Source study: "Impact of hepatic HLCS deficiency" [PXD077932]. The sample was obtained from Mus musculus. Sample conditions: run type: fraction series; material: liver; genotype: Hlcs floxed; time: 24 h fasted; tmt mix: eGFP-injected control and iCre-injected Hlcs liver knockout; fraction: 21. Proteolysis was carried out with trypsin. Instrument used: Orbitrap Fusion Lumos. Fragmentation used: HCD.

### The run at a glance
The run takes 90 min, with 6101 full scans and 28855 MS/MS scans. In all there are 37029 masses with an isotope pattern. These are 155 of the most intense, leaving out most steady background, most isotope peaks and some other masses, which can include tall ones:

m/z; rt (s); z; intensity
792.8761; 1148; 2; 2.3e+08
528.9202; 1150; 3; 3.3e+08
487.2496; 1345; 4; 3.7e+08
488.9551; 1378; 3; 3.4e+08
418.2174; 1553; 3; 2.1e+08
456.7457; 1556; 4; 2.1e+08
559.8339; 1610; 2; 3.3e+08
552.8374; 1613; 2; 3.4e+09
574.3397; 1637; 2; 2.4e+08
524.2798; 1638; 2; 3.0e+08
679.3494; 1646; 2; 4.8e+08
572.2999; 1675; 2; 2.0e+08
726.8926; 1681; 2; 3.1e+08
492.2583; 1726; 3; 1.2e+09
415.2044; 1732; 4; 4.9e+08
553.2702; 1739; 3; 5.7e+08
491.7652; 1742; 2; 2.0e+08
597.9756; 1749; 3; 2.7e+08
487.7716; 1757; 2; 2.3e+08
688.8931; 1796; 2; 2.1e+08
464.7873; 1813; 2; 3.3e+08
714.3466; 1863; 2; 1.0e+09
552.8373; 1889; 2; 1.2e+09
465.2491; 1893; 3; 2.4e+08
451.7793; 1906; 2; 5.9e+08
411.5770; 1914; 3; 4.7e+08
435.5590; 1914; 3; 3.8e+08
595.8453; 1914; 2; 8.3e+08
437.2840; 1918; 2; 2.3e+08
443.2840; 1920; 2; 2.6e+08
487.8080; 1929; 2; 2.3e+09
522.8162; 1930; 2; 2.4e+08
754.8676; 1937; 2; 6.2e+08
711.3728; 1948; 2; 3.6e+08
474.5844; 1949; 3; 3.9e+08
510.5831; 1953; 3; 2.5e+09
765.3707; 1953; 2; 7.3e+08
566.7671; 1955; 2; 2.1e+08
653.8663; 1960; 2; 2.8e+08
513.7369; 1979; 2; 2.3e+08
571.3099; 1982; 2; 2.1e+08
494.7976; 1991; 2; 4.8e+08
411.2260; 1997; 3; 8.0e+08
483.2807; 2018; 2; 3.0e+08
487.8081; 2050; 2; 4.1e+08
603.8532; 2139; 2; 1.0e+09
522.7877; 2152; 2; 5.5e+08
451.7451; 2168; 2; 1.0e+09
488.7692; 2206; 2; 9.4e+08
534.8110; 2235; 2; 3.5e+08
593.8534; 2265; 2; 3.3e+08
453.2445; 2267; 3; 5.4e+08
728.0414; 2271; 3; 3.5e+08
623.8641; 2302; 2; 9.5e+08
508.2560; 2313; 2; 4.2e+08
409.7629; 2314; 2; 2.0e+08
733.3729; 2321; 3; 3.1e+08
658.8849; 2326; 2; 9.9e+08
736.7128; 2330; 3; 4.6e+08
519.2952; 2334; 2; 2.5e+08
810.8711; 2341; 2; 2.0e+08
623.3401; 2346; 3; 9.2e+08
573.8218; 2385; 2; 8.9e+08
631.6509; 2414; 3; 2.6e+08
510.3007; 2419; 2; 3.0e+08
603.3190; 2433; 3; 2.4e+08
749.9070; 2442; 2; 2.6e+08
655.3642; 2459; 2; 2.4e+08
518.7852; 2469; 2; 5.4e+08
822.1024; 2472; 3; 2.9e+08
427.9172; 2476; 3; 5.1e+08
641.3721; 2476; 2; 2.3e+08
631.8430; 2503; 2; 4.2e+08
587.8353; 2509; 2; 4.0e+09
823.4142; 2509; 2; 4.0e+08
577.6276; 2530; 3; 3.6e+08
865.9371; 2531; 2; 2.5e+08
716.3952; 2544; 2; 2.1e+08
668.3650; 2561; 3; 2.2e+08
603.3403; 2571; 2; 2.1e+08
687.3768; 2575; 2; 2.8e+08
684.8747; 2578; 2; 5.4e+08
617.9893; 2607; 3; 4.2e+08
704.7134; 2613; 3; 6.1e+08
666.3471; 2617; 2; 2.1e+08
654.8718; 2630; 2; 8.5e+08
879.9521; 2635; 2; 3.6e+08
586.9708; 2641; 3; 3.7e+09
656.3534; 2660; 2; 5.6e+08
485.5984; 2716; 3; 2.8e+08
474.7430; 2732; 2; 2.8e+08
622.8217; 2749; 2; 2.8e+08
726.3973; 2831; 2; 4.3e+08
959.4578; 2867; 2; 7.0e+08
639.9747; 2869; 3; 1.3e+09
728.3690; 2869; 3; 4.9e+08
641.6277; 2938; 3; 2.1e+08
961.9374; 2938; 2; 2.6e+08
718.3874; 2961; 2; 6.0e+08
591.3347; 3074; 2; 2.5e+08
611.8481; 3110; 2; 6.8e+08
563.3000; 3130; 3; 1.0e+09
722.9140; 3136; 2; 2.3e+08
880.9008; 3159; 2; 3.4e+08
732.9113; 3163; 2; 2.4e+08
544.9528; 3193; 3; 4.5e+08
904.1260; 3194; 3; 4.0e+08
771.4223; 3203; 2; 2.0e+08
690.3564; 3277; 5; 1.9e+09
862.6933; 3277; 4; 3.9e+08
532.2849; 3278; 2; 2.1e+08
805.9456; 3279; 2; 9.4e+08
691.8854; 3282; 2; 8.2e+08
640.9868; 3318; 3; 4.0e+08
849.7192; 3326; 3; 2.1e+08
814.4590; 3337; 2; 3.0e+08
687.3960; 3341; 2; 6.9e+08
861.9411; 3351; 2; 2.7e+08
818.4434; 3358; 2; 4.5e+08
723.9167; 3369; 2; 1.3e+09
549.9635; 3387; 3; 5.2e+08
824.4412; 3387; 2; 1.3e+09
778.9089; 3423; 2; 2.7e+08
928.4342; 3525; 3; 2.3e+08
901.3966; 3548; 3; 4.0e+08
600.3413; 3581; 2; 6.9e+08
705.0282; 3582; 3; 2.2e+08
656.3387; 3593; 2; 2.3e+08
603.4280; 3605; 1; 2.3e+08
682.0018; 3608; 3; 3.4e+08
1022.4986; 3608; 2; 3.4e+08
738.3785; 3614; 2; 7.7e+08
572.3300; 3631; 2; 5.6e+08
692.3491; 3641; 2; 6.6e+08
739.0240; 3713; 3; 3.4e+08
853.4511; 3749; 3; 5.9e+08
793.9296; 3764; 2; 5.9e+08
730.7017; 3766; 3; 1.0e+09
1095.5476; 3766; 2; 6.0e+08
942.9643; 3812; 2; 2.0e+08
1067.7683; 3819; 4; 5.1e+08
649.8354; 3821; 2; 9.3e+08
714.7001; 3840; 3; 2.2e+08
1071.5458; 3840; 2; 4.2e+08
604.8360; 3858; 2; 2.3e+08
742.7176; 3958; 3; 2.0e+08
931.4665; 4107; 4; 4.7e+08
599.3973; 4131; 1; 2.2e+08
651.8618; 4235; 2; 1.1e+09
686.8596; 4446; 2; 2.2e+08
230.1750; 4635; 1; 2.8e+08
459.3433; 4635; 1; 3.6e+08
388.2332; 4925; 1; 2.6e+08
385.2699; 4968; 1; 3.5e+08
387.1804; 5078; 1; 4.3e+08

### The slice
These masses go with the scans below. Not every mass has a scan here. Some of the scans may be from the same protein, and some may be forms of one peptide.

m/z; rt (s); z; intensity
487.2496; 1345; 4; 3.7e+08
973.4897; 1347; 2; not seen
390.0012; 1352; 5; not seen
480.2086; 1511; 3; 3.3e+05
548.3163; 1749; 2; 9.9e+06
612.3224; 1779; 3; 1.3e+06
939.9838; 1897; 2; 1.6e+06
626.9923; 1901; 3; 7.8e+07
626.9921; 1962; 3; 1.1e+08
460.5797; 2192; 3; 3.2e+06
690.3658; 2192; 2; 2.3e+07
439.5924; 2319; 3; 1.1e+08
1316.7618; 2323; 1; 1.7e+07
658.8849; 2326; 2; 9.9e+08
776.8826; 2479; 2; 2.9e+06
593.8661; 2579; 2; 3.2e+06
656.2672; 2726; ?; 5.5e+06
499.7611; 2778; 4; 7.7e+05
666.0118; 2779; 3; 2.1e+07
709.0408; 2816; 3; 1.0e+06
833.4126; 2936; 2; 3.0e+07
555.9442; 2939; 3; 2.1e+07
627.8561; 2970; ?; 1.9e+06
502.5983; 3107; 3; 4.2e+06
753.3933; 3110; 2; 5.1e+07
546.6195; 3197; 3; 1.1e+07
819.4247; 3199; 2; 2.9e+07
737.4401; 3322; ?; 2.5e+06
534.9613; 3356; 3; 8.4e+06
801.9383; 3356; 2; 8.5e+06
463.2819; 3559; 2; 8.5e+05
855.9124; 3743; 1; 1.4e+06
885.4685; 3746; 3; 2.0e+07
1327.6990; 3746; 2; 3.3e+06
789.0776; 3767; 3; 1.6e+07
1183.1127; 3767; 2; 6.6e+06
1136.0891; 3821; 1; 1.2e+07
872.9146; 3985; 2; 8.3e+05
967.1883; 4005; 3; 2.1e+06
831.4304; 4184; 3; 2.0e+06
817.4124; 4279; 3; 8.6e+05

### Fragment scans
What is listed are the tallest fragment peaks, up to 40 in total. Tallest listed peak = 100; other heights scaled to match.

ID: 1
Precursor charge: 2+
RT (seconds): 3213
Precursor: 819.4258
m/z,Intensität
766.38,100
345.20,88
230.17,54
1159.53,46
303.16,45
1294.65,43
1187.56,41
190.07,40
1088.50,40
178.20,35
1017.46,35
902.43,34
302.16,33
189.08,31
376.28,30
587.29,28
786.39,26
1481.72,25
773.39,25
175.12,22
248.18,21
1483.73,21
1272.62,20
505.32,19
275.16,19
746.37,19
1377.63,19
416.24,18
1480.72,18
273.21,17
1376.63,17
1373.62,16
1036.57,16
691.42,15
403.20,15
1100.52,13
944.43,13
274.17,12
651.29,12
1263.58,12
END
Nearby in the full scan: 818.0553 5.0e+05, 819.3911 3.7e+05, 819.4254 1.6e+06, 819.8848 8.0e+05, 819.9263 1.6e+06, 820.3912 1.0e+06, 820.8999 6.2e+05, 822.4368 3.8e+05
Ions assigned: y1 +K(+229.16) (376.28) | y2 +E (505.32) | y4 +SV (691.42) | b1 +(+229.16)-N(+0.98) (345.20) | cleaved tag (230.17)
Candidate: (+229.16)-N(+0.98)EEGTWSVEK(+229.16), probability 0.55
From: Selenium-binding protein 2 (Selenbp2, Q63836), if the peptide is right

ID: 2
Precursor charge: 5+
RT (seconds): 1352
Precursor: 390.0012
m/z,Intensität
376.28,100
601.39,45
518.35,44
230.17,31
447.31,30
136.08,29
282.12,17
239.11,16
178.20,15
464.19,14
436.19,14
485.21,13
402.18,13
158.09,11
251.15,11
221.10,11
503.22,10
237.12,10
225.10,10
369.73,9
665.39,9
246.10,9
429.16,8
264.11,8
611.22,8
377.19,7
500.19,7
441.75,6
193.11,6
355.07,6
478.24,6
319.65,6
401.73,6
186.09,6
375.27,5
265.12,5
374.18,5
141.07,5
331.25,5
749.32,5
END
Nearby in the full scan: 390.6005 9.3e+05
Ions assigned: y1 +K(+229.16) (376.28) | y2 +A (447.31) | y3 +A (518.35) | y4 +M(+15.99) (665.39) | y5^2 +H (401.73) | b2 +NA (186.09) | y4-CH4SO (601.39) | y5-CH4SO^2 (369.73) | a2 (158.09) | int. HT-H2O (221.10) | int. SH (225.10) | int. TY-CO (237.12) | int. HT (239.11) | int. IH (251.15) | int. GSH-H2O (264.11) | int. TY (265.12) | int. GSH (282.12) | int. HTY (402.18) | int. GSHM(+15.99) (429.16) | int. HTYT (503.22) | imm Y (136.08) | cleaved tag (230.17)
Candidate: NAIHTYTQAGSHM(+15.99)AAK(+229.16), probability 0.90
From: Catalase (Cat, P24270)

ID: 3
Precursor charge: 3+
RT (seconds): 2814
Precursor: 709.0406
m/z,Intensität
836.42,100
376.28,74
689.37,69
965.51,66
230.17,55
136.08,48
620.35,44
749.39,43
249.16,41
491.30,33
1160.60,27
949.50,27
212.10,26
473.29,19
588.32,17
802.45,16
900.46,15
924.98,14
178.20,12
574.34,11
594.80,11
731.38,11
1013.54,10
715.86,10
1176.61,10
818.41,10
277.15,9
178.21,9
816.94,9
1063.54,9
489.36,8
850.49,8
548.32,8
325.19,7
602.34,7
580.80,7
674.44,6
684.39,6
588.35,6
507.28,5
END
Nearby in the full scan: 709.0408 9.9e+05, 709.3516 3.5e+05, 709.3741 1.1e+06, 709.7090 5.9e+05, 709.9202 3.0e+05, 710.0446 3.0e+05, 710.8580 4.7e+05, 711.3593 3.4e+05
Ions assigned: y1 +K(+229.16) (376.28) | y2 +D (491.30) | y3 +E (620.35) | y4 +E (749.39) | y5 +S (836.42) | y6 +L (949.50) | y7 +N (1063.54) | y8 +P (1160.60) | y8^2 (580.80) | y10^2 +K(+229.16)D (816.94) | y12^2 +TD (924.98) | b2 +YL (277.15) | b5 +TDK(+229.16) (850.49) | b6 +D (965.51) | b8 +PN (1176.61) | y2-H2O (473.29) | y3-H2O (602.34) | y4-H2O (731.38) | y5-H2O (818.41) | a2 (249.16) | int. PN (212.10) | int. PNL (325.19) | int. TDK(+229.16) (574.34) | int. DK(+229.16)D (588.32) | int. K(+229.16)DPN (684.39) | int. TDK(+229.16)D (689.37) | imm Y (136.08) | cleaved tag (230.17)
Candidate: YLTDK(+229.16)DPNLSEEDK(+229.16), probability 0.99
From: Transport and Golgi organization protein 1 homolog (Mia3, Q8BI84)

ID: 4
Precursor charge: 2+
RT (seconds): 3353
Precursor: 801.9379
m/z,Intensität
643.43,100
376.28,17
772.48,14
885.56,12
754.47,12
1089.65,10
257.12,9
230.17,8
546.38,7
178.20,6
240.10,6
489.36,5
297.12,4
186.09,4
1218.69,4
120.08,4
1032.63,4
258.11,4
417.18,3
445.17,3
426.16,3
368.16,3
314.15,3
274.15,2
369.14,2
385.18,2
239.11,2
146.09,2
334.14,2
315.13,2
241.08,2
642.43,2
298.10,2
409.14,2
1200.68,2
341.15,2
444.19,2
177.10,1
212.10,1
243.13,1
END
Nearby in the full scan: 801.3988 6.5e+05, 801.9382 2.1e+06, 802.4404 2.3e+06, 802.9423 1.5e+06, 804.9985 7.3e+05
Ions assigned: y1 +K(+229.16) (376.28) | y2 +L (489.36) | y3 +G (546.38) | y4 +P (643.43) | y5 +E (772.48) | y6 +L (885.56) | y7 +F (1032.63) | y8 +G (1089.65) | y9 +E (1218.69) | b3 +AGQ (257.12) | b4 +Q (385.18) | y5-H2O (754.47) | y9-H2O (1200.68) | b3-H2O (239.11) | b3-NH3 (240.10) | b4-NH3 (368.16) | int. GQ (186.09) | int. LE (243.13) | int. QE (258.11) | int. QEG-H2O (297.12) | int. GQQ (314.15) | int. QEG (315.13) | int. EGF (334.14) | imm F (120.08) | cleaved tag (230.17)
Candidate: AGQQEGFLEPGLK(+229.16), probability 0.99
From: Transport and Golgi organization protein 1 homolog (Mia3, Q8BI84)

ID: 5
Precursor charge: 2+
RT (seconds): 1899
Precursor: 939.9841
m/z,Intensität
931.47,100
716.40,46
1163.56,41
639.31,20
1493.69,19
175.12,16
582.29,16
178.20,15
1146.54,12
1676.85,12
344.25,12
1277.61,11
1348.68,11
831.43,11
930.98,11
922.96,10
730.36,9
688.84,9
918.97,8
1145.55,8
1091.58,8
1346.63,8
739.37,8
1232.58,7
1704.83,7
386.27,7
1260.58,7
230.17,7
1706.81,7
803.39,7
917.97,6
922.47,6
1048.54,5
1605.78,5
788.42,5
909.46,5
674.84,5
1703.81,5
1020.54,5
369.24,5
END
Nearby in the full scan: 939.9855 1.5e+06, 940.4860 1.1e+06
Ions assigned: y1 +R (175.12) | y6 (716.40) | y7 +D (831.43) | y10 +ANE (1145.55) | y11 +S (1232.58) | y12 +N (1346.63) | y13 +F (1493.69) | b1 +(+229.16)-R (386.27) | b7 (1048.54) | b8 +D (1163.56) | b8^2 (582.29) | b9 +N (1277.61) | b9^2 (639.31) | b10^2 +V (688.84) | b11^2 +T (739.37) | b12 +Q (1605.78) | b12^2 (803.39) | b5-NH3 (788.42) | b8-NH3 (1146.54) | b9-NH3 (1260.58) | b11-H2O^2 (730.36) | a7 (1020.54) | precursor-H2O^2 (930.98) | precursor-NH3^2 (931.47) | cleaved tag (230.17)
Candidate: (+229.16)-RFNSANEDNVTQVR, probability 0.99
From: Catalase (Cat, P24270)

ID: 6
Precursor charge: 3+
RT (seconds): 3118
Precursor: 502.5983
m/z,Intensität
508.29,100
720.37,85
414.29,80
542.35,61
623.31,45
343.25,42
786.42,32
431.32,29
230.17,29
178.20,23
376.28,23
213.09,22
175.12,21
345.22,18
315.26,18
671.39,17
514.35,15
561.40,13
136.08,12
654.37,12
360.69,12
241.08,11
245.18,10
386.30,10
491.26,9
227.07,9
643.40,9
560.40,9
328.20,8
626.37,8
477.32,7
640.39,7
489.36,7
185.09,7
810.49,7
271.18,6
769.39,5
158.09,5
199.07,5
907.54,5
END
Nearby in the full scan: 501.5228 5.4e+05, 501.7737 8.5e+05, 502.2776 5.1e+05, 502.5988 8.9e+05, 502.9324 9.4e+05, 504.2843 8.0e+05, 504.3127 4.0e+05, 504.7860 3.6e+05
Ions assigned: y1 +R (175.12) | y3 +GL (345.22) | y4 +Y (508.29) | y5 +D (623.31) | y6 +P (720.37) | y6^2 (360.69) | b1 +(+229.16)-L (343.25) | b2 +A (414.29) | b3 +Q (542.35) | b4 +E (671.39) | b5 +D (786.42) | y1-NH3 (158.09) | y2-NH3 (271.18) | y3-NH3 (328.20) | y4-NH3 (491.26) | b4-NH3 (654.37) | b5-NH3 (769.39) | a1 (315.26) | a2 (386.30) | a3 (514.35) | a4 (643.40) | int. DP-CO (185.09) | int. DP (213.09) | imm Y (136.08) | cleaved tag (230.17)
Candidate: (+229.16)-LAQEDPDYGLR, probability 0.99
From: Catalase (Cat, P24270)

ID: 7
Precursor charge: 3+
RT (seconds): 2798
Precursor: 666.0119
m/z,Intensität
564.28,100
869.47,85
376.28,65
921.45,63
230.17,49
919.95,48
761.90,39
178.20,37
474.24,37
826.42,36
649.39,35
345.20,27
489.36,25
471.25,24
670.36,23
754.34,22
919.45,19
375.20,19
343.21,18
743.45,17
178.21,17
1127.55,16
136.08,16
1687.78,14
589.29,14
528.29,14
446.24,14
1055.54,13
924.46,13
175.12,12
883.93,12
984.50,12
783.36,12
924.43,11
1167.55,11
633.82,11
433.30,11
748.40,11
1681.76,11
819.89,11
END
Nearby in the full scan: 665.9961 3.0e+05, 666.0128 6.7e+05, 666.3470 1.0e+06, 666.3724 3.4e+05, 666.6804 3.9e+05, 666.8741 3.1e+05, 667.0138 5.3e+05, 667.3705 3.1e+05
Ions assigned: y1 +K(+229.16) (376.28) | y2 +I (489.36) | y3 +C(+57.02) (649.39) | y5 +GY (869.47) | y6 +N(+0.98) (984.50) | y7 +A (1055.54) | y11^2 (761.90) | y12^2 +E (826.42) | b1 +(+229.16)-D (345.20) | b2 +E (474.24) | b4 +PV (670.36) | b6^2 +RD (471.25) | b8 +AN(+0.98) (1127.55) | b8^2 (564.28) | b11^2 +GYC(+57.02) (754.34) | b6-NH3 (924.46) | b9-NH3 (1167.55) | a2 (446.24) | imm Y (136.08) | cleaved tag (230.17)
Candidate: (+229.16)-DEPVRDAN(+0.98)GYC(+57.02)IK(+229.16), probability 0.99
From: Long-chain fatty acid transport protein 2 (Slc27a2, O35488)

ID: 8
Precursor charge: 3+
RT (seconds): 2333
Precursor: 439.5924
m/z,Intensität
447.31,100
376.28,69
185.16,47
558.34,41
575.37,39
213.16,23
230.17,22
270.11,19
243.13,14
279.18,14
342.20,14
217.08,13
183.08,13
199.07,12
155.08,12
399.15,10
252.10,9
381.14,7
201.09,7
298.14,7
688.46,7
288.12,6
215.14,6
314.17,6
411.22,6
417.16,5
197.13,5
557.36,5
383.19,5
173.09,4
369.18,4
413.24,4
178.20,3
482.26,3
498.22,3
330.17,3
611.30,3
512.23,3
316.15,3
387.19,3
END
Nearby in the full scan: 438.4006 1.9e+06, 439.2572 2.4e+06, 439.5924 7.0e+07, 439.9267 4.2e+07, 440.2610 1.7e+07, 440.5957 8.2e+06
Ions assigned: y1 +K(+229.16) (376.28) | y2 +A (447.31) | y3 +Q (575.37) | y4 +I (688.46) | b2 +VI (213.16) | b3 +E (342.20) | b4 +A (413.24) | y3-H2O (557.36) | y3-NH3 (558.34) | b5-H2O (482.26) | b6-H2O (611.30) | a2 (185.16) | int. EA-CO (173.09) | int. EA-H2O (183.08) | int. SE-H2O (199.07) | int. EA (201.09) | int. IE-CO (215.14) | int. SE (217.08) | int. IE (243.13) | int. EAS-H2O (270.11) | int. EAS (288.12) | int. IEA (314.17) | int. SEI (330.17) | int. EASE (417.16) | cleaved tag (230.17)
Candidate: VIEASEIQAK(+229.16), probability 0.99
From: Selenium-binding protein 2 (Selenbp2, Q63836) (or a close relative)

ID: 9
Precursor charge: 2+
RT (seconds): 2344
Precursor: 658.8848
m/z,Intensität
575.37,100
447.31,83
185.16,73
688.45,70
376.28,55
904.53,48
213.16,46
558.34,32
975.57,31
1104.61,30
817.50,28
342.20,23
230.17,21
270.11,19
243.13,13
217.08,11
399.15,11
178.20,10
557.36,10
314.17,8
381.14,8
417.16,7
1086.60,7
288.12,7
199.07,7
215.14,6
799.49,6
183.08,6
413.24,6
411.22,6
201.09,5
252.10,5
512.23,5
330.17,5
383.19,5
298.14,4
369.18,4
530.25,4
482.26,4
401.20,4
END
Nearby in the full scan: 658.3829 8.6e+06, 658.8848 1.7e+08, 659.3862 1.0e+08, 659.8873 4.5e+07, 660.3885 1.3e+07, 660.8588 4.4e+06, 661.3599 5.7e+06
Same neutral mass as scan 8, in a different charge state and at about the same time. Shared peaks include scan 8's b2, b3, b4, y1, y2, y3 and y4.
Ions assigned: y1 +K(+229.16) (376.28) | y2 +A (447.31) | y3 +Q (575.37) | y4 +I (688.45) | y5 +E (817.50) | y6 +S (904.53) | y7 +A (975.57) | y8 +E (1104.61) | b2 +VI (213.16) | b3 +E (342.20) | b4 +A (413.24) | y3-H2O (557.36) | y3-NH3 (558.34) | y5-H2O (799.49) | y8-H2O (1086.60) | b5-H2O (482.26) | a2 (185.16) | int. EA-H2O (183.08) | int. SE-H2O (199.07) | int. EA (201.09) | int. IE-CO (215.14) | int. SE (217.08) | int. IE (243.13) | int. EAS-H2O (270.11) | int. EAS (288.12) | int. IEA (314.17) | int. SEI (330.17) | int. IEAS (401.20) | int. EASE (417.16) | cleaved tag (230.17)
Candidate: VIEASEIQAK(+229.16), probability 0.99
From: Selenium-binding protein 2 (Selenbp2, Q63836) (or a close relative)

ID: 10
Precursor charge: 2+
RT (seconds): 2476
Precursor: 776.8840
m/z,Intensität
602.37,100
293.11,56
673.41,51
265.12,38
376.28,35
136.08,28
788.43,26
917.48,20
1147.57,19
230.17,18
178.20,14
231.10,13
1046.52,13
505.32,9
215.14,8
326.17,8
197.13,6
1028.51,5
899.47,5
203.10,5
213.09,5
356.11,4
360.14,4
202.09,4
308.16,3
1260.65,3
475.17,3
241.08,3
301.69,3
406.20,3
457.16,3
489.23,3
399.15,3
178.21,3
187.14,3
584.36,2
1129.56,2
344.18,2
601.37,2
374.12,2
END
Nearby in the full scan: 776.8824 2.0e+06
Ions assigned: y1 +K(+229.16) (376.28) | y2 +E (505.32) | y3 +P (602.37) | y4 +A (673.41) | y5 +D (788.43) | y6 +E (917.48) | y7 +E (1046.52) | y8 +T (1147.57) | y9 +I (1260.65) | b2 +YE (293.11) | b3 +I (406.20) | y3-H2O (584.36) | y6-H2O (899.47) | y7-H2O (1028.51) | y8-H2O (1129.56) | b4-H2O (489.23) | a2 (265.12) | int. IT-CO (187.14) | int. IT-H2O (197.13) | int. TE-CO (203.10) | int. TE-H2O (213.09) | int. IT (215.14) | int. TE (231.10) | int. EIT-H2O (326.17) | int. EIT (344.18) | int. EED-H2O (356.11) | int. TEE (360.14) | int. EED (374.12) | int. TEED (475.17) | imm Y (136.08) | cleaved tag (230.17)
Candidate: YEITEEDAPEK(+229.16), probability 0.99
From: Phosphorylated adapter RNA export protein (Phax, Q9JJT9)

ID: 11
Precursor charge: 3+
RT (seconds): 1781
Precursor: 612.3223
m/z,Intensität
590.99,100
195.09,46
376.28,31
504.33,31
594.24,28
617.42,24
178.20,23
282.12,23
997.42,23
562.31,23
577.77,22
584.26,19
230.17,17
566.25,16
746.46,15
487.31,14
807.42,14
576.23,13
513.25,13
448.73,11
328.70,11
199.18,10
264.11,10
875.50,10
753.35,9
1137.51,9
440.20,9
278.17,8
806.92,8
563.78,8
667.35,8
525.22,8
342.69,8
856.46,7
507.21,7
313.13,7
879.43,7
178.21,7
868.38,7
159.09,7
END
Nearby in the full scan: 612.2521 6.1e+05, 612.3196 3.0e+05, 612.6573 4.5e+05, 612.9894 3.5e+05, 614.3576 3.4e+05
Ions assigned: y1 +K(+229.16) (376.28) | y2 +Q (504.33) | y3 +L (617.42) | y4 +E (746.46) | y5 +E (875.50) | b4^2 (278.17) | b5^2 +E (342.69) | y2-NH3 (487.31) | b5-NH3 (667.35) | precursor-CH4SO^3 (590.99) | cleaved tag (230.17)
Candidate: RRIEEM(+15.99)EEELQK(+229.16), probability 0.99
From: Transport and Golgi organization protein 1 homolog (Mia3, Q8BI84)

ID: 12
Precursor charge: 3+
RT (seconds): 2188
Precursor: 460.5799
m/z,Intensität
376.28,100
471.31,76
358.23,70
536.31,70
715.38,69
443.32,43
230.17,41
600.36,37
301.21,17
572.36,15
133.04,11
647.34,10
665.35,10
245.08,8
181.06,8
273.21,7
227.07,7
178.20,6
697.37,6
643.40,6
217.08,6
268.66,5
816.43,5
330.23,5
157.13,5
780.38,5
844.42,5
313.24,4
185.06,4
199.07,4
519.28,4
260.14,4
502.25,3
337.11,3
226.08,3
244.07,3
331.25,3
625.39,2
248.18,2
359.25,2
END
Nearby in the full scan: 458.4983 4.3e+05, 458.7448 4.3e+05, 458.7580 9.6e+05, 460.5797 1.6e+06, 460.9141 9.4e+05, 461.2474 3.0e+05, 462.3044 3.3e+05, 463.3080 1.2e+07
Ions assigned: y1 +K(+229.16) (376.28) | y2 +C(+57.02) (536.31) | y2^2 (268.66) | y3 +E (665.35) | y4 +D (780.38) | b1 +(+229.16)-A (301.21) | b2 +G (358.23) | b3 +L (471.31) | b4 +E (600.36) | b5 +D (715.38) | b6 +E (844.42) | y1-NH3 (359.25) | y2-NH3 (519.28) | y2-NH3^2 (260.14) | y3-H2O (647.34) | b5-H2O (697.37) | a1 (273.21) | a2 (330.23) | a3 (443.32) | a4 (572.36) | a6 (816.43) | int. ED-CO (217.08) | int. ED-H2O (227.07) | int. ED (245.08) | imm C(cam) (133.04) | cleaved tag (230.17)
Candidate: (+229.16)-AGLEDEC(+57.02)K(+229.16), probability 0.99
From: Transport and Golgi organization protein 1 homolog (Mia3, Q8BI84)

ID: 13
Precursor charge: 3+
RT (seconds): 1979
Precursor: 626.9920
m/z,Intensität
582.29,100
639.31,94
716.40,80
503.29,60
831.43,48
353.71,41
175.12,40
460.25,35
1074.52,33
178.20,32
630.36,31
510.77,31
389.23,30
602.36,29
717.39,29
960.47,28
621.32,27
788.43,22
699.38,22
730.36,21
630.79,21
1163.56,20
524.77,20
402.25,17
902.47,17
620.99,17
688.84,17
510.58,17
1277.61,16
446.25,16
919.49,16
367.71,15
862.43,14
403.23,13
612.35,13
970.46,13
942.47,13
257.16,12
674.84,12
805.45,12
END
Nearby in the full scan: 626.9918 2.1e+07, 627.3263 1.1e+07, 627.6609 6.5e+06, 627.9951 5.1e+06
The same neutral mass as scan 5, in a different charge state. The peaks in common include that scan's b8, b8^2, b9, b9^2, b10^2, y1, y6 and y7.
Ions assigned: y1 +R (175.12) | y3 +QV (402.25) | y4 +T (503.29) | y5 +V (602.36) | y6 +N (716.40) | y7 +D (831.43) | y8 +E (960.47) | y9 +N (1074.52) | b4^2 (367.71) | b5 +A (805.45) | b5^2 (403.23) | b6 +N (919.49) | b6^2 (460.25) | b7^2 +E (524.77) | b8 +D (1163.56) | b8^2 (582.29) | b9 +N (1277.61) | b9^2 (639.31) | b10^2 +V (688.84) | y2-NH3 (257.16) | y6-NH3 (699.38) | y8-H2O (942.47) | b3-NH3 (630.36) | b4-NH3 (717.39) | b5-NH3 (788.43) | b6-NH3 (902.47) | b9-NH3^2 (630.79) | b11-H2O^2 (730.36) | precursor-H2O^3 (620.99) | precursor-NH3^3 (621.32)
Candidate: (+229.16)-RFNSANEDNVTQVR, probability 0.99
From: Catalase (Cat, P24270)

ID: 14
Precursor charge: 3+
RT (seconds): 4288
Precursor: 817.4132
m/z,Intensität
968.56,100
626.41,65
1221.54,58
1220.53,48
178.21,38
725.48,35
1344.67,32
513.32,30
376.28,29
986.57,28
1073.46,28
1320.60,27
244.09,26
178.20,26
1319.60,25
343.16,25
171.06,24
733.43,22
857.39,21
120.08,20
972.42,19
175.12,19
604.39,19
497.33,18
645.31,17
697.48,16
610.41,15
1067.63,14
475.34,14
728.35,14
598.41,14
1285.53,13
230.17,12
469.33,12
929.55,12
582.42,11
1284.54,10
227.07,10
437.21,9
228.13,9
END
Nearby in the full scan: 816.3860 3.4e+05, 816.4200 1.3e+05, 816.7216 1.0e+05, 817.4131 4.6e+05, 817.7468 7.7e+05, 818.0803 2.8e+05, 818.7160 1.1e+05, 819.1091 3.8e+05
Ions assigned: y1 +R (175.12) | y3 +FD (437.21) | y5 +AH (645.31) | y10 (1284.54) | b3 +(+229.16)-GP(+15.99)L (513.32) | b4 +L (626.41) | b5 +V (725.48) | b7 +QD (968.56) | b8 +V (1067.63) | y6-CH4SO (728.35) | y7-CH4SO (857.39) | y8-CH4SO (972.42) | y9-CH4SO (1073.46) | y10-CH4SO (1220.53) | y11-CH4SO (1319.60) | a4 (598.41) | a5 (697.48) | int. VQD (343.16) | imm F (120.08) | cleaved tag (230.17) | y10-CH4SO M+1 (1221.54) | y10 M+1 (1285.53) | y11-CH4SO M+1 (1320.60)
Candidate: (+229.16)-GP(+15.99)LLVQDVVFTDEM(+15.99)AHFDR, probability 0.70
From: Catalase (Cat, P24270), if the peptide is right

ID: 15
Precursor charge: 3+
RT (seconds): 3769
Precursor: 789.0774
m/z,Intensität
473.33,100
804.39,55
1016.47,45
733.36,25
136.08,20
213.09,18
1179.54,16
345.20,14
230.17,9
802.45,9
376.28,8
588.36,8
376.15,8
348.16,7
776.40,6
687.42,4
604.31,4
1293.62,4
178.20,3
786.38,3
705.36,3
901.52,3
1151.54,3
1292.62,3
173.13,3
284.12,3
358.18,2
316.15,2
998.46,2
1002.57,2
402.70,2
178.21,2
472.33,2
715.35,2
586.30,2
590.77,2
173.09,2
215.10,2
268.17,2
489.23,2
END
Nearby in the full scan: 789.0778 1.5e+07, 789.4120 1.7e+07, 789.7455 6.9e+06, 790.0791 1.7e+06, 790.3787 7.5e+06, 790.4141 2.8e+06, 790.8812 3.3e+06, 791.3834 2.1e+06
Ions assigned: y1 +K(+229.16) (376.28) | y2 +P (473.33) | y3 +D (588.36) | y4 +V (687.42) | y5 +D (802.45) | y6 +V (901.52) | y7 +T (1002.57) | b1 +(+229.16)-N(+0.98) (345.20) | b4 +TGT (604.31) | b5 +E (733.36) | b6 +A (804.39) | b8 +PD (1016.47) | b9 +Y (1179.54) | b10 +L (1292.62) | b4-H2O (586.30) | b5-H2O (715.35) | b6-H2O (786.38) | b8-H2O (998.46) | a5 (705.36) | a6 (776.40) | a9 (1151.54) | int. AT (173.09) | int. PD (213.09) | int. VD (215.10) | int. APD (284.12) | int. TVD (316.15) | int. PDY (376.15) | int. PDYL (489.23) | imm Y (136.08) | cleaved tag (230.17) | b10 M+1 (1293.62)
Candidate: (+229.16)-N(+0.98)TGTEAPDYLATVDVDPK(+229.16), probability 0.99
From: Selenium-binding protein 2 (Selenbp2, Q63836) (or a close relative)

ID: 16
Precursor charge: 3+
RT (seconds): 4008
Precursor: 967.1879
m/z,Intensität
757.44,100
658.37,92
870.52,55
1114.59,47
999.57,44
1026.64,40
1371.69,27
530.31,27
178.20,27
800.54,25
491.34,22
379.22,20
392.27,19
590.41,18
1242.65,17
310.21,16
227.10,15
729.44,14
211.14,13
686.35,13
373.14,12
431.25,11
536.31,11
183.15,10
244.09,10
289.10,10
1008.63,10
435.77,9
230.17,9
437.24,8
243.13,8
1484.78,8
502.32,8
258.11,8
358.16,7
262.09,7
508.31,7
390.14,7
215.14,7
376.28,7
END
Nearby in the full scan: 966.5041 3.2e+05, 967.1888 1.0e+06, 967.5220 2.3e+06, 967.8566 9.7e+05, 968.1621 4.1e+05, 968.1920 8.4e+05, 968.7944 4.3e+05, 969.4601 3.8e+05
Ions assigned: none made
Candidate: no reliable match

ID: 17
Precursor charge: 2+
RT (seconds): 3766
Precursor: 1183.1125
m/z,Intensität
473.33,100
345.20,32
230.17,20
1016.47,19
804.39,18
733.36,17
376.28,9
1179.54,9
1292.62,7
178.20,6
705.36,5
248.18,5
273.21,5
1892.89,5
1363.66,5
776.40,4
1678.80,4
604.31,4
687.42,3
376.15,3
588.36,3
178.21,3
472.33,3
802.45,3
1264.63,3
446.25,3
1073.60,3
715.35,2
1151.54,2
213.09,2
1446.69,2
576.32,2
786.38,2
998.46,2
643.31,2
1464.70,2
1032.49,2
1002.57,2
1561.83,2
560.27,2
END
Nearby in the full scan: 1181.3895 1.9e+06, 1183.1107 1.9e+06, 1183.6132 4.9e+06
Same neutral mass as scan 15, in a different charge state and at about the same time. Recurring here: that scan's b9, b10, y1, y2, y3, y4, y5 and y7.
Ions assigned: y1 +K(+229.16) (376.28) | y2 +P (473.33) | y3 +D (588.36) | y4 +V (687.42) | y5 +D (802.45) | y7 +TV (1002.57) | y8 +A (1073.60) | y12 (1561.83) | b1 +(+229.16)-N(+0.98) (345.20) | b2 +T (446.25) | b4 +GT (604.31) | b5 +E (733.36) | b6 +A (804.39) | b8 +PD (1016.47) | b9 +Y (1179.54) | b10 +L (1292.62) | b11 +A (1363.66) | b12 +T (1464.70) | b14 +VD (1678.80) | b16 +VD (1892.89) | b5-H2O (715.35) | b6-H2O (786.38) | b8-H2O (998.46) | b12-H2O (1446.69) | a4 (576.32) | a5 (705.36) | a6 (776.40) | a9 (1151.54) | a10 (1264.63) | int. PD (213.09) | int. PDY (376.15) | int. PDYLA (560.27) | cleaved tag (230.17)
Candidate: (+229.16)-N(+0.98)TGTEAPDYLATVDVDPK(+229.16), probability 0.99
From: Selenium-binding protein 2 (Selenbp2, Q63836) (or a close relative)

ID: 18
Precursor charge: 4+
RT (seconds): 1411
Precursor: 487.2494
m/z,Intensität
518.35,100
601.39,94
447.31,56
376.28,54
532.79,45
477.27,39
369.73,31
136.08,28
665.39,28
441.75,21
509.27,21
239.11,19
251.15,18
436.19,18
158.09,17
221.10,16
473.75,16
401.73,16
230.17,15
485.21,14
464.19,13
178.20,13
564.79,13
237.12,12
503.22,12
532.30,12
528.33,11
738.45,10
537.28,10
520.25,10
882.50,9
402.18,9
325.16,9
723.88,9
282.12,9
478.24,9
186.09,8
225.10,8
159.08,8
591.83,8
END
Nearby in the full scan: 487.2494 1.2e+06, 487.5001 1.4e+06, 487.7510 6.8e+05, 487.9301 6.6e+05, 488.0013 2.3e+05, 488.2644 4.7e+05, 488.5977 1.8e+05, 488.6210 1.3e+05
The same neutral mass as scan 2, in a different charge state. Recurring here: scan 2's b2, y1, y2, y3, y4 and y5^2.
Ions assigned: y1 +K(+229.16) (376.28) | y2 +A (447.31) | y3 +A (518.35) | y4 +M(+15.99) (665.39) | y5^2 +H (401.73) | y7^2 +GS (473.75) | y8^2 +A (509.27) | b2 +NA (186.09) | b5 +IHT (537.28) | y4-CH4SO (601.39) | y5-CH4SO (738.45) | y5-CH4SO^2 (369.73) | y7-CH4SO (882.50) | y7-CH4SO^2 (441.75) | y8-CH4SO^2 (477.27) | y9-NH3^2 (564.79) | b5-NH3 (520.25) | a2 (158.09) | int. HT-H2O (221.10) | int. SH (225.10) | int. HT (239.11) | int. IH (251.15) | int. GSH (282.12) | int. HTY (402.18) | int. HTYT (503.22) | imm Y (136.08) | cleaved tag (230.17)
Candidate: NAIHTYTQAGSHM(+15.99)AAK(+229.16), probability 0.98
From: Catalase (Cat, P24270)

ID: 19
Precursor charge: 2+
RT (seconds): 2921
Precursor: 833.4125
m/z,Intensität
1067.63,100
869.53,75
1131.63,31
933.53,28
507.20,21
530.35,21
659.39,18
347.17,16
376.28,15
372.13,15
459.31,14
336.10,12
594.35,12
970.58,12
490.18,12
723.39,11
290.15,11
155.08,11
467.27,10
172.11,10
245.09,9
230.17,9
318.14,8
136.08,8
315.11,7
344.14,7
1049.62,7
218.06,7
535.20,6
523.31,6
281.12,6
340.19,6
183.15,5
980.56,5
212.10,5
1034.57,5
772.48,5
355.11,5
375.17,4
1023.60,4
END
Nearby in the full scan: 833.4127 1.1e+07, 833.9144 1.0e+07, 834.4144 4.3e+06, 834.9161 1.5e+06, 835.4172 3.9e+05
Ions assigned: y1 +K(+229.16) (376.28) | y2 +M(+15.99) (523.31) | y3 +A (594.35) | y4 +E (723.39) | y6 +PL (933.53) | y6^2 (467.27) | y7 +T (1034.57) | y8 +P (1131.63) | b2 +C(+57.02)G (218.06) | b3 +P (315.11) | b4 +G (372.13) | b5 +Y (535.20) | y2-CH4SO (459.31) | y3-CH4SO (530.35) | y4-CH4SO (659.39) | y5-CH4SO (772.48) | y6-CH4SO (869.53) | y7-CH4SO (970.58) | y8-CH4SO (1067.63) | a4 (344.14) | a5 (507.20) | int. GPG (212.10) | int. PGY (318.14) | int. PLE (340.19) | int. GPGY (375.17) | imm Y (136.08) | cleaved tag (230.17)
Candidate: C(+57.02)GPGYPTPLEAM(+15.99)K(+229.16), probability 0.99
From: Selenium-binding protein 2 (Selenbp2, Q63836)

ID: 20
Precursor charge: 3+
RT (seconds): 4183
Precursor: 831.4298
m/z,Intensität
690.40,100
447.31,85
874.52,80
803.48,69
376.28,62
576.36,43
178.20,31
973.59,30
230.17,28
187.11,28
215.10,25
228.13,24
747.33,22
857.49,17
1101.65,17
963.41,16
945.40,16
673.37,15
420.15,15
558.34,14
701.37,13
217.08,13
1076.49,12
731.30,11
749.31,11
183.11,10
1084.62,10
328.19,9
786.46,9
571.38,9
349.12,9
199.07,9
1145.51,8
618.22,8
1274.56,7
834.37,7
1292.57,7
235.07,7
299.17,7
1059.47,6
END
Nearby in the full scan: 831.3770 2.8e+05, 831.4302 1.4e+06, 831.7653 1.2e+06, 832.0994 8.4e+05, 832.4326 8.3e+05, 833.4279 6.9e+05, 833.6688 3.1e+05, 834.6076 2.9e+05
Ions assigned: y1 +K(+229.16) (376.28) | y2 +A (447.31) | y3 +E (576.36) | y4 +N (690.40) | y5 +L (803.48) | y6 +A (874.52) | y7 +V (973.59) | y8 +Q (1101.65) | b2 +DV (215.10) | b3 +I (328.19) | b7 (747.33) | b8 +S (834.37) | b9 +E (963.41) | b10 +L (1076.49) | b12 +SE (1292.57) | y3-H2O (558.34) | y4-NH3 (673.37) | y5-NH3 (786.46) | y6-NH3 (857.49) | y8-NH3 (1084.62) | b9-H2O (945.40) | b10-NH3 (1059.47) | b11-H2O (1145.51) | b12-H2O (1274.56) | a2 (187.11) | int. SE-H2O (199.07) | int. SE (217.08) | int. VQ (228.13) | int. SM(+15.99) (235.07) | int. QVA (299.17) | int. SM(+15.99)N (349.12) | int. SM(+15.99)NA (420.15) | cleaved tag (230.17)
Candidate: DVISM(+15.99)NASELSEVQVALNEAK(+229.16), probability 0.99
From: Transport and Golgi organization protein 1 homolog (Mia3, Q8BI84)

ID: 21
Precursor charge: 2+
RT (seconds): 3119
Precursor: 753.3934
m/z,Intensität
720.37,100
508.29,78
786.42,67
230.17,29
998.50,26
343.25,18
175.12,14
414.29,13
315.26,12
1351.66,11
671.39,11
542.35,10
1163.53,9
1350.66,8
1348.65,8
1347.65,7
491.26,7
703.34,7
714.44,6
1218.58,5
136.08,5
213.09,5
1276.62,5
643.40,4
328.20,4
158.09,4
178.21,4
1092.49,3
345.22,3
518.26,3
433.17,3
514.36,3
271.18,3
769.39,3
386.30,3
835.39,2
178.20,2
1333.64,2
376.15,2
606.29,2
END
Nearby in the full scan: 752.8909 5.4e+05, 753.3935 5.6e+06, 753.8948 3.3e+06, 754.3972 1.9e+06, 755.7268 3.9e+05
The same neutral mass as scan 6, in a different charge state and at about the same time. The peaks in common include scan 6's b2, b3, b4, b5, y1, y3, y4 and y6.
Ions assigned: y1 +R (175.12) | y3 +GL (345.22) | y4 +Y (508.29) | y6 +PD (720.37) | y7 +D (835.39) | y9 +QE (1092.49) | y10 +A (1163.53) | b1 +(+229.16)-L (343.25) | b2 +A (414.29) | b3 +Q (542.35) | b4 +E (671.39) | b5 +D (786.42) | b7 +PD (998.50) | b9 +YG (1218.58) | y1-NH3 (158.09) | y2-NH3 (271.18) | y3-NH3 (328.20) | y4-NH3 (491.26) | y5-NH3 (606.29) | y6-NH3 (703.34) | b5-NH3 (769.39) | a1 (315.26) | a2 (386.30) | a3 (514.36) | a4 (643.40) | int. DP (213.09) | int. PDY (376.15) | int. PDYG (433.17) | imm Y (136.08) | cleaved tag (230.17)
Candidate: (+229.16)-LAQEDPDYGLR, probability 0.99
From: Catalase (Cat, P24270)

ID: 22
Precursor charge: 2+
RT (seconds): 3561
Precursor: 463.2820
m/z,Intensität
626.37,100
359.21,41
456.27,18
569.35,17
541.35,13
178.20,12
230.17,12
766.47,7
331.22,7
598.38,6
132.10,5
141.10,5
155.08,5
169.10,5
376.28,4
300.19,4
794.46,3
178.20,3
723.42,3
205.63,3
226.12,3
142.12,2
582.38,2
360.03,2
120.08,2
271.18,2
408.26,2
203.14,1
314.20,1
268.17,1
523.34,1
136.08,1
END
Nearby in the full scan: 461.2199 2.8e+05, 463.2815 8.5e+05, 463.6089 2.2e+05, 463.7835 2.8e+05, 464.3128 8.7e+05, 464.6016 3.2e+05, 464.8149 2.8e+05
Ions assigned: y1 +L (132.10) | y2 +A (203.14) | y3 +P (300.19) | b1 +(+229.16)-E (359.21) | b2 +P (456.27) | b3 +L (569.35) | b4 +G (626.37) | b5 +P (723.42) | b6 +A (794.46) | a1 (331.22) | a3 (541.35) | a4 (598.38) | a6 (766.47) | int. PA-CO (141.10) | int. GP (155.08) | int. PA (169.10) | int. GPA (226.12) | int. PLG (268.17) | cleaved tag (230.17)
Candidate: (+229.16)-EPLGPAL, probability 0.99
From: Selenium-binding protein 2 (Selenbp2, Q63836) (or a close relative)

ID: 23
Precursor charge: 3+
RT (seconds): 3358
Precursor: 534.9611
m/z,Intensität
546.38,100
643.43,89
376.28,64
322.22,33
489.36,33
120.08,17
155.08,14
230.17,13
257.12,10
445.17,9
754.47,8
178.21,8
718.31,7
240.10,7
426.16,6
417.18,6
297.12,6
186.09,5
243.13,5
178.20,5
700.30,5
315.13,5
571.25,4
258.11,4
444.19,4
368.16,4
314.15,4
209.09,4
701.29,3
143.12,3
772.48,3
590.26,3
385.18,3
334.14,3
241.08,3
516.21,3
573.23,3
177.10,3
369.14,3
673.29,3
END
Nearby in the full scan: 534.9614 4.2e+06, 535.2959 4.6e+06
Same neutral mass as scan 4, in a different charge state and at about the same time. Shared peaks include that scan's b3, b4, y1, y2, y3, y4 and y5.
Ions assigned: y1 +K(+229.16) (376.28) | y2 +L (489.36) | y3 +G (546.38) | y4 +P (643.43) | y4^2 (322.22) | y5 +E (772.48) | b3 +AGQ (257.12) | b4 +Q (385.18) | b6 +EG (571.25) | b7 +F (718.31) | y5-H2O (754.47) | b3-NH3 (240.10) | b4-NH3 (368.16) | b7-H2O (700.30) | b7-NH3 (701.29) | int. PG (155.08) | int. GQ (186.09) | int. LE (243.13) | int. QE (258.11) | int. QEG-H2O (297.12) | int. GQQ (314.15) | int. QEG (315.13) | int. EGF (334.14) | imm F (120.08) | cleaved tag (230.17)
Candidate: AGQQEGFLEPGLK(+229.16), probability 0.99
From: Transport and Golgi organization protein 1 homolog (Mia3, Q8BI84)

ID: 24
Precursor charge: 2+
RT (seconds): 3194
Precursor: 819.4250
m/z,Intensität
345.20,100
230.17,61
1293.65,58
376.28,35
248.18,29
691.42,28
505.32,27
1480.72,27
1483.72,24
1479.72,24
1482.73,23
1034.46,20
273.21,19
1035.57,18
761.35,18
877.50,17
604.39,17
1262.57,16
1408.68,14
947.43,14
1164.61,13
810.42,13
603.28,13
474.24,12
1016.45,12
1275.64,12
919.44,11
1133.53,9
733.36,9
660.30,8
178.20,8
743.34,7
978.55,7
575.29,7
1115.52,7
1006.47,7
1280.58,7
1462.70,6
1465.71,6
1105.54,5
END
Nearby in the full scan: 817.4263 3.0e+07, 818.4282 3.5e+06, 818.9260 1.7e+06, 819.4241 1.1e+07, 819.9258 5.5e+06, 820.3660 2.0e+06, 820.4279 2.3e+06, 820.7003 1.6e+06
Ions assigned: y1 +K(+229.16) (376.28) | y2 +E (505.32) | y3 +V (604.39) | y4 +S (691.42) | y5 +W (877.50) | y6 +T (978.55) | y7 +G (1035.57) | y8 +E (1164.61) | y9 +E (1293.65) | b1 +(+229.16)-N(+0.98) (345.20) | b2 +E (474.24) | b3 +E (603.28) | b4 +G (660.30) | b5 +T (761.35) | b6 +W (947.43) | b7 +S (1034.46) | b8 +V (1133.53) | b9 +E (1262.57) | y9-H2O (1275.64) | b5-H2O (743.34) | b7-H2O (1016.45) | b8-H2O (1115.52) | a3 (575.29) | a5 (733.36) | a6 (919.44) | a7 (1006.47) | a8 (1105.54) | precursor-H2O^2 (810.42) | cleaved tag (230.17)
Candidate: (+229.16)-N(+0.98)EEGTWSVEK(+229.16), probability 0.99
From: Selenium-binding protein 2 (Selenbp2, Q63836)

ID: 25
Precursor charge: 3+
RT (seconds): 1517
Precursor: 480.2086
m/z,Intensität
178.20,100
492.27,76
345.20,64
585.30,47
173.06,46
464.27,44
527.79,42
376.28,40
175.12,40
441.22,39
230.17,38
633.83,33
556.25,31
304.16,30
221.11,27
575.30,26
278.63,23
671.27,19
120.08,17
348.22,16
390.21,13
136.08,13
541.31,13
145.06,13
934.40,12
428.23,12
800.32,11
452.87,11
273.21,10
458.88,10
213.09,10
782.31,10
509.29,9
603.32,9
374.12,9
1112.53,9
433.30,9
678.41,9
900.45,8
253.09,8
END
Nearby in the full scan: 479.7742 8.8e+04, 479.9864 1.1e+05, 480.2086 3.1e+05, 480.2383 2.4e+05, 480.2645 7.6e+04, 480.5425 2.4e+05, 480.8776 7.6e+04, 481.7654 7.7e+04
Ions assigned: y1 +R (175.12) | y2 +E (304.16) | y3 +H (441.22) | y3^2 (221.11) | y4 +D (556.25) | y4^2 (278.63) | y5 +D (671.27) | y6 +E (800.32) | b1 +(+229.16)-D (345.20) | b2 +F (492.27) | y6-H2O (782.31) | b3-CH4SO (575.30) | b6-CH4SO (934.40) | a2 (464.27) | precursor-CH4SO^3 (458.88) | int. DH (253.09) | imm F (120.08) | cleaved tag (230.17)
Candidate: (+229.16)-DFM(+15.99)EDDHER, probability 0.99
From: E3 ubiquitin-protein ligase UBR2 (Ubr2, Q6WKZ8)

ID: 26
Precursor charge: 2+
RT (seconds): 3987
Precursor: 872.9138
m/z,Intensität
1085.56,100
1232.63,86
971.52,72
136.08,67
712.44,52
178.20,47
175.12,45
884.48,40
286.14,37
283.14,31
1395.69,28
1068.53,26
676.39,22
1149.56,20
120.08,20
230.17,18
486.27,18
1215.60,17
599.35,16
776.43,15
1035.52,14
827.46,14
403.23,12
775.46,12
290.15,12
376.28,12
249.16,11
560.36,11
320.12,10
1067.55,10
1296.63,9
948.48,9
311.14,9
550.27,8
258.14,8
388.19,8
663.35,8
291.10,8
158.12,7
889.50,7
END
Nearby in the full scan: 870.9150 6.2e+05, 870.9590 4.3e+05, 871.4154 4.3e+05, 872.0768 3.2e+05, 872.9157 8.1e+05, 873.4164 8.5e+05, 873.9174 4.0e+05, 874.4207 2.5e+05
Ions assigned: y1 +R (175.12) | y2 +D (290.15) | y3 +I (403.23) | y4 +M(+15.99) (550.27) | y5 +L (663.35) | y6 +L (776.43) | y8 +GD (948.48) | y9 +S (1035.52) | y10 +N (1149.56) | y11 +F (1296.63) | b3 +GDI (286.14) | y4-CH4SO (486.27) | y5-CH4SO (599.35) | y6-CH4SO (712.44) | y7-CH4SO (827.46) | y8-CH4SO (884.48) | y9-CH4SO (971.52) | y10-CH4SO (1085.56) | y11-CH4SO (1232.63) | y12-CH4SO (1395.69) | a3 (258.14) | imm F (120.08) | imm Y (136.08)
Candidate: GDIYFNSGDLLM(+15.99)IDR, probability 0.99
From: Long-chain fatty acid transport protein 2 (Slc27a2, O35488)

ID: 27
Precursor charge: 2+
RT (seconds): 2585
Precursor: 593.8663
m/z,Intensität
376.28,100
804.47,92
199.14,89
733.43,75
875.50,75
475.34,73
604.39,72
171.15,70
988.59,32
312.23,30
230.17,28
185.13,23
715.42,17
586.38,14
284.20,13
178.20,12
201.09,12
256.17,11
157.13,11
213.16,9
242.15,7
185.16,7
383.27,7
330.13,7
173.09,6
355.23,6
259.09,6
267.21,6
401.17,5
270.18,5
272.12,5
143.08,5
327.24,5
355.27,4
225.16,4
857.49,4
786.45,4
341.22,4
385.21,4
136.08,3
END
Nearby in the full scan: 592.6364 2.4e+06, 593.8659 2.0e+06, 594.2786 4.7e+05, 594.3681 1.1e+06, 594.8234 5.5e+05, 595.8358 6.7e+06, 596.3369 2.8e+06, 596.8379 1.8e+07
Ions assigned: y1 +K(+229.16) (376.28) | y2 +V (475.34) | y3 +E (604.39) | y4 +E (733.43) | y5 +A (804.47) | y6 +A (875.50) | y7 +L (988.59) | b2 +VV (199.14) | b3 +L (312.23) | b4 +A (383.27) | y3-H2O (586.38) | y4-H2O (715.42) | y5-H2O (786.45) | y6-H2O (857.49) | a2 (171.15) | a4 (355.27) | int. AA (143.08) | int. LA-CO (157.13) | int. AE-CO (173.09) | int. LA (185.13) | int. VL-CO (185.16) | int. AE (201.09) | int. VL (213.16) | int. LAA (256.17) | int. EE (259.09) | int. AAE (272.12) | int. VLA (284.20) | int. AEE (330.13) | int. VLAA (355.23) | int. LAAE (385.21) | int. AAEE (401.17) | cleaved tag (230.17)
Candidate: VVLAAEEVK(+229.16), probability 0.99
From: Transport and Golgi organization protein 1 homolog (Mia3, Q8BI84)

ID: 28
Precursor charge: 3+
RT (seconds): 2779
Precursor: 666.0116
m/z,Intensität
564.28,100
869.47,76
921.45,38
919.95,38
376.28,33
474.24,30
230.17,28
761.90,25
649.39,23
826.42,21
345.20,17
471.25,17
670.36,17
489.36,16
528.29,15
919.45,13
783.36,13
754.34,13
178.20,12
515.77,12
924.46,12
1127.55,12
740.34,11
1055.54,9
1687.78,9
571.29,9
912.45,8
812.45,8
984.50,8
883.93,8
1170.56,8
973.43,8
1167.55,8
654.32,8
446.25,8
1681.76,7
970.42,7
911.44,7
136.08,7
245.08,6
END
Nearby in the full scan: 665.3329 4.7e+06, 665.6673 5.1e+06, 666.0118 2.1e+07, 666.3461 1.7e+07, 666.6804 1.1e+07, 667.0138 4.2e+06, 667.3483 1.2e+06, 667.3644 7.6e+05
Same precursor as scan 7 and at about the same time. Recurring here: scan 7's y1, y2, y3, y5, y6, y7, y11^2 and y12^2.
Ions assigned: y1 +K(+229.16) (376.28) | y2 +I (489.36) | y3 +C(+57.02) (649.39) | y4 +Y (812.45) | y5 +G (869.47) | y6 +N(+0.98) (984.50) | y7 +A (1055.54) | y8 +D (1170.56) | y11^2 +PVR (761.90) | y12^2 +E (826.42) | b1 +(+229.16)-D (345.20) | b2 +E (474.24) | b3 +P (571.29) | b4 +V (670.36) | b6^2 +RD (471.25) | b8 +AN(+0.98) (1127.55) | b8^2 (564.28) | b11^2 +GYC(+57.02) (754.34) | b6-NH3 (924.46) | b9-NH3 (1167.55) | a2 (446.25) | int. PVRDAN(+0.98) (654.32) | imm Y (136.08) | cleaved tag (230.17)
Candidate: (+229.16)-DEPVRDAN(+0.98)GYC(+57.02)IK(+229.16), probability 0.99
From: Long-chain fatty acid transport protein 2 (Slc27a2, O35488)

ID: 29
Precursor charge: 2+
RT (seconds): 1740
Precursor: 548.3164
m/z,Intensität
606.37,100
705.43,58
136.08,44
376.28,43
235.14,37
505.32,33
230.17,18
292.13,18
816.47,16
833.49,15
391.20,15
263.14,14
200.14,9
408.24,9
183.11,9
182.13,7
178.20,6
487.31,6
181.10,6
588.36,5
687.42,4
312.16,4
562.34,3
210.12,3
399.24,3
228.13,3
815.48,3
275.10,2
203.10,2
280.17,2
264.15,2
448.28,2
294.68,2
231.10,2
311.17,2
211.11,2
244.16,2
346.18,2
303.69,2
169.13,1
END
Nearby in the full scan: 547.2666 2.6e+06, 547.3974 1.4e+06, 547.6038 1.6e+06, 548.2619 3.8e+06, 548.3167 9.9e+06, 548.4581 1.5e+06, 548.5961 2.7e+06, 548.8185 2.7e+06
Ions assigned: y1 +K(+229.16) (376.28) | y2 +E (505.32) | y3 +T (606.37) | y4 +V (705.43) | y5 +Q (833.49) | b2 +VY (263.14) | b3 +Q (391.20) | y2-H2O (487.31) | y3-H2O (588.36) | y4-H2O (687.42) | y5-H2O (815.48) | y5-NH3 (816.47) | y5-H2O^2 (408.24) | a2 (235.14) | int. QV-CO (200.14) | int. TE-CO (203.10) | int. QV (228.13) | int. TE (231.10) | int. YQ (292.13) | imm Y (136.08) | cleaved tag (230.17)
Candidate: VYQVTEK(+229.16), probability 0.99
From: Transport and Golgi organization protein 1 homolog (Mia3, Q8BI84)

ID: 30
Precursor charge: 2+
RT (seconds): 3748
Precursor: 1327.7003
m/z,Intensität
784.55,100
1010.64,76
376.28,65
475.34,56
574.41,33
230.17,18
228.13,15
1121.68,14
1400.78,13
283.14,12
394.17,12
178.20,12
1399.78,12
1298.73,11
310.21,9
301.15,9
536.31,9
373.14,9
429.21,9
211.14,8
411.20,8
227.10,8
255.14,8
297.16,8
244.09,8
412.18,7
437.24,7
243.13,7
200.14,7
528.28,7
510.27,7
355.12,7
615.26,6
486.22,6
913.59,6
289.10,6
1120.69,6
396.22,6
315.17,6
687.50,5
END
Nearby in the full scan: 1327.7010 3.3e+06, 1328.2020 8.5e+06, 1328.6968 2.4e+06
Ions assigned: y1 +K(+229.16) (376.28) | y2 +V (475.34) | y3 +V (574.41) | y4 +L (687.50) | y5 +P (784.55) | y6 +E (913.59) | y7 +P (1010.64) | y9 +C(+57.02)Q (1298.73) | y10 +T (1399.78) | b4 (301.15) | b5 +Q (429.21) | b6 +V (528.28) | y8-H2O (1120.69) | y8-NH3 (1121.68) | b4-H2O (283.14) | b5-H2O (411.20) | b5-NH3 (412.18) | b6-H2O (510.27) | int. VQ-CO (200.14) | int. PL (211.14) | int. PE (227.10) | int. VQ (228.13) | int. LE (243.13) | int. DQ (244.09) | int. C(+57.02)Q (289.10) | int. SVQ-H2O (297.16) | int. PLV (310.21) | int. SVQ (315.17) | int. EDQ-H2O (355.12) | int. EDQ (373.14) | int. PEPL (437.24) | int. LEDQ (486.22) | int. PEPLV (536.31) | cleaved tag (230.17) | y10 M+1 (1400.78)
Candidate: GGSVQVLEDQELTC(+57.02)QPEPLVVK(+229.16), probability 0.99
From: Selenium-binding protein 2 (Selenbp2, Q63836) (or a close relative)

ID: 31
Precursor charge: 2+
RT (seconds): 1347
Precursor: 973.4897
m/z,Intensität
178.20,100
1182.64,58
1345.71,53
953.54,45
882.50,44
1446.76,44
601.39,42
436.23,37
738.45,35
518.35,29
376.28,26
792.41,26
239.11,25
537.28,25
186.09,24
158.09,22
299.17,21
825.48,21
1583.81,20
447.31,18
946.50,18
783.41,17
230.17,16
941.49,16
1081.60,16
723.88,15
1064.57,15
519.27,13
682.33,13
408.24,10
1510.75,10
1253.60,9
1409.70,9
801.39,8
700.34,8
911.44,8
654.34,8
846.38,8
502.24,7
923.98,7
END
The same neutral mass as scan 18, in a different charge state. Recurring here: that scan's b2, b5, y1, y2 and y3.
Ions assigned: y1 +K(+229.16) (376.28) | y2 +A (447.31) | y3 +A (518.35) | y7 (946.50) | y11 (1409.70) | y12 +T (1510.75) | b2 +NA (186.09) | b3 +I (299.17) | b4 +H (436.23) | b5 +T (537.28) | b6 +Y (700.34) | b7 +T (801.39) | y4-CH4SO (601.39) | y5-CH4SO (738.45) | y6-CH4SO (825.48) | y7-CH4SO (882.50) | y8-CH4SO (953.54) | y9-CH4SO (1081.60) | y10-CH4SO (1182.64) | y11-CH4SO (1345.71) | y12-CH4SO (1446.76) | y13-CH4SO (1583.81) | b5-H2O (519.27) | b6-H2O (682.33) | b8-H2O (911.44) | a2 (158.09) | a4 (408.24) | precursor-CH4SO^2 (941.49) | cleaved tag (230.17)
Candidate: NAIHTYTQAGSHM(+15.99)AAK(+229.16), probability 0.95
From: Catalase (Cat, P24270)

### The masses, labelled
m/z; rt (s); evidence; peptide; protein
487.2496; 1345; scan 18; NAIHTYTQAGSHM(+15.99)AAK(+229.16); Cat
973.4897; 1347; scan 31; NAIHTYTQAGSHM(+15.99)AAK(+229.16); Cat
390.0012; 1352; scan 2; NAIHTYTQAGSHM(+15.99)AAK(+229.16); Cat
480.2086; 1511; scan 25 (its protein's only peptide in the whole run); (+229.16)-DFM(+15.99)EDDHER; Ubr2 (rests on one peptide)
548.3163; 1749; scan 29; VYQVTEK(+229.16); Mia3
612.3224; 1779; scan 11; RRIEEM(+15.99)EEELQK(+229.16); Mia3
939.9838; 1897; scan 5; (+229.16)-RFNSANEDNVTQVR; Cat
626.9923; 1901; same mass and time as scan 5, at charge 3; (+229.16)-RFNSANEDNVTQVR; Cat
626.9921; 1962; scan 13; (+229.16)-RFNSANEDNVTQVR; Cat
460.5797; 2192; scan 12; (+229.16)-AGLEDEC(+57.02)K(+229.16); Mia3
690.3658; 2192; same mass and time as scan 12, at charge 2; (+229.16)-AGLEDEC(+57.02)K(+229.16); Mia3
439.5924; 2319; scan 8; VIEASEIQAK(+229.16); Selenbp2 (or a close relative)
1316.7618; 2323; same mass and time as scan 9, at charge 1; VIEASEIQAK(+229.16); Selenbp2 (or a close relative)
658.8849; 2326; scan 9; VIEASEIQAK(+229.16); Selenbp2 (or a close relative)
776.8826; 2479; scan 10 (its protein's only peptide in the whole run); YEITEEDAPEK(+229.16); Phax (rests on one peptide)
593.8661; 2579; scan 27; VVLAAEEVK(+229.16); Mia3
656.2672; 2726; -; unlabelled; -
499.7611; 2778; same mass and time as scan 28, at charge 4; (+229.16)-DEPVRDAN(+0.98)GYC(+57.02)IK(+229.16); Slc27a2
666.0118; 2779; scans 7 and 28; (+229.16)-DEPVRDAN(+0.98)GYC(+57.02)IK(+229.16); Slc27a2
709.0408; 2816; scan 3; YLTDK(+229.16)DPNLSEEDK(+229.16); Mia3
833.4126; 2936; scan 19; C(+57.02)GPGYPTPLEAM(+15.99)K(+229.16); Selenbp2
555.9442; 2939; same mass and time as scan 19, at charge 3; C(+57.02)GPGYPTPLEAM(+15.99)K(+229.16); Selenbp2
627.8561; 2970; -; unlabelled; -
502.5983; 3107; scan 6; (+229.16)-LAQEDPDYGLR; Cat
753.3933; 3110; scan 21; (+229.16)-LAQEDPDYGLR; Cat
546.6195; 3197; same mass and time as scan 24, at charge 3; (+229.16)-N(+0.98)EEGTWSVEK(+229.16); Selenbp2
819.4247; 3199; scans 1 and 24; (+229.16)-N(+0.98)EEGTWSVEK(+229.16); Selenbp2
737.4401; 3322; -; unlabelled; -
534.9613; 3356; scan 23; AGQQEGFLEPGLK(+229.16); Mia3
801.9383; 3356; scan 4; AGQQEGFLEPGLK(+229.16); Mia3
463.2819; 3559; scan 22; (+229.16)-EPLGPAL; Selenbp2 (or a close relative)
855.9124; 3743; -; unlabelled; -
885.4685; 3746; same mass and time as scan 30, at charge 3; GGSVQVLEDQELTC(+57.02)QPEPLVVK(+229.16); Selenbp2 (or a close relative)
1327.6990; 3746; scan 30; GGSVQVLEDQELTC(+57.02)QPEPLVVK(+229.16); Selenbp2 (or a close relative)
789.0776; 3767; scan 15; (+229.16)-N(+0.98)TGTEAPDYLATVDVDPK(+229.16); Selenbp2 (or a close relative)
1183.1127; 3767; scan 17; (+229.16)-N(+0.98)TGTEAPDYLATVDVDPK(+229.16); Selenbp2 (or a close relative)
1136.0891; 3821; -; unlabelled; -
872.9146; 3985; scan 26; GDIYFNSGDLLM(+15.99)IDR; Slc27a2
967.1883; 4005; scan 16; unlabelled; -
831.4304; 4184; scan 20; DVISM(+15.99)NASELSEVQVALNEAK(+229.16); Mia3
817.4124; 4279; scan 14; (+229.16)-GP(+15.99)LLVQDVVFTDEM(+15.99)AHFDR (uncertain); Cat, if the peptide is right

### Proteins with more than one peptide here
- Scans 2, 5, 6, 13, 18, 21 and 31: 3 peptides of Catalase (Cat, P24270). These scans cover residues 253-263, 431-444 and 507-522 of its 527 residues. Scan 14 may belong here too.
- Scans 3, 4, 11, 12, 20, 23, 27 and 29: 7 peptides of Transport and Golgi organization protein 1 homolog (Mia3, Q8BI84). These scans cover residues 353-366, 590-602, 1235-1241, 1343-1363, 1534-1541, 1586-1594 and 1598-1609 of its 1930 residues.
- Scans 7, 26 and 28: 2 peptides of Long-chain fatty acid transport protein 2 (Slc27a2, O35488). These scans cover residues 404-416 and 457-471 of its 620 residues.
- Scans 8, 9, 15, 17, 19, 22, 24 and 30: 6 peptides of Selenium-binding protein 2 (Selenbp2, Q63836). These scans cover residues 8-20, 35-52, 121-130, 280-289, 358-379 and 449-455 of its 472 residues. 4 of the peptides could also come from a close relative. Scan 1 may belong here too.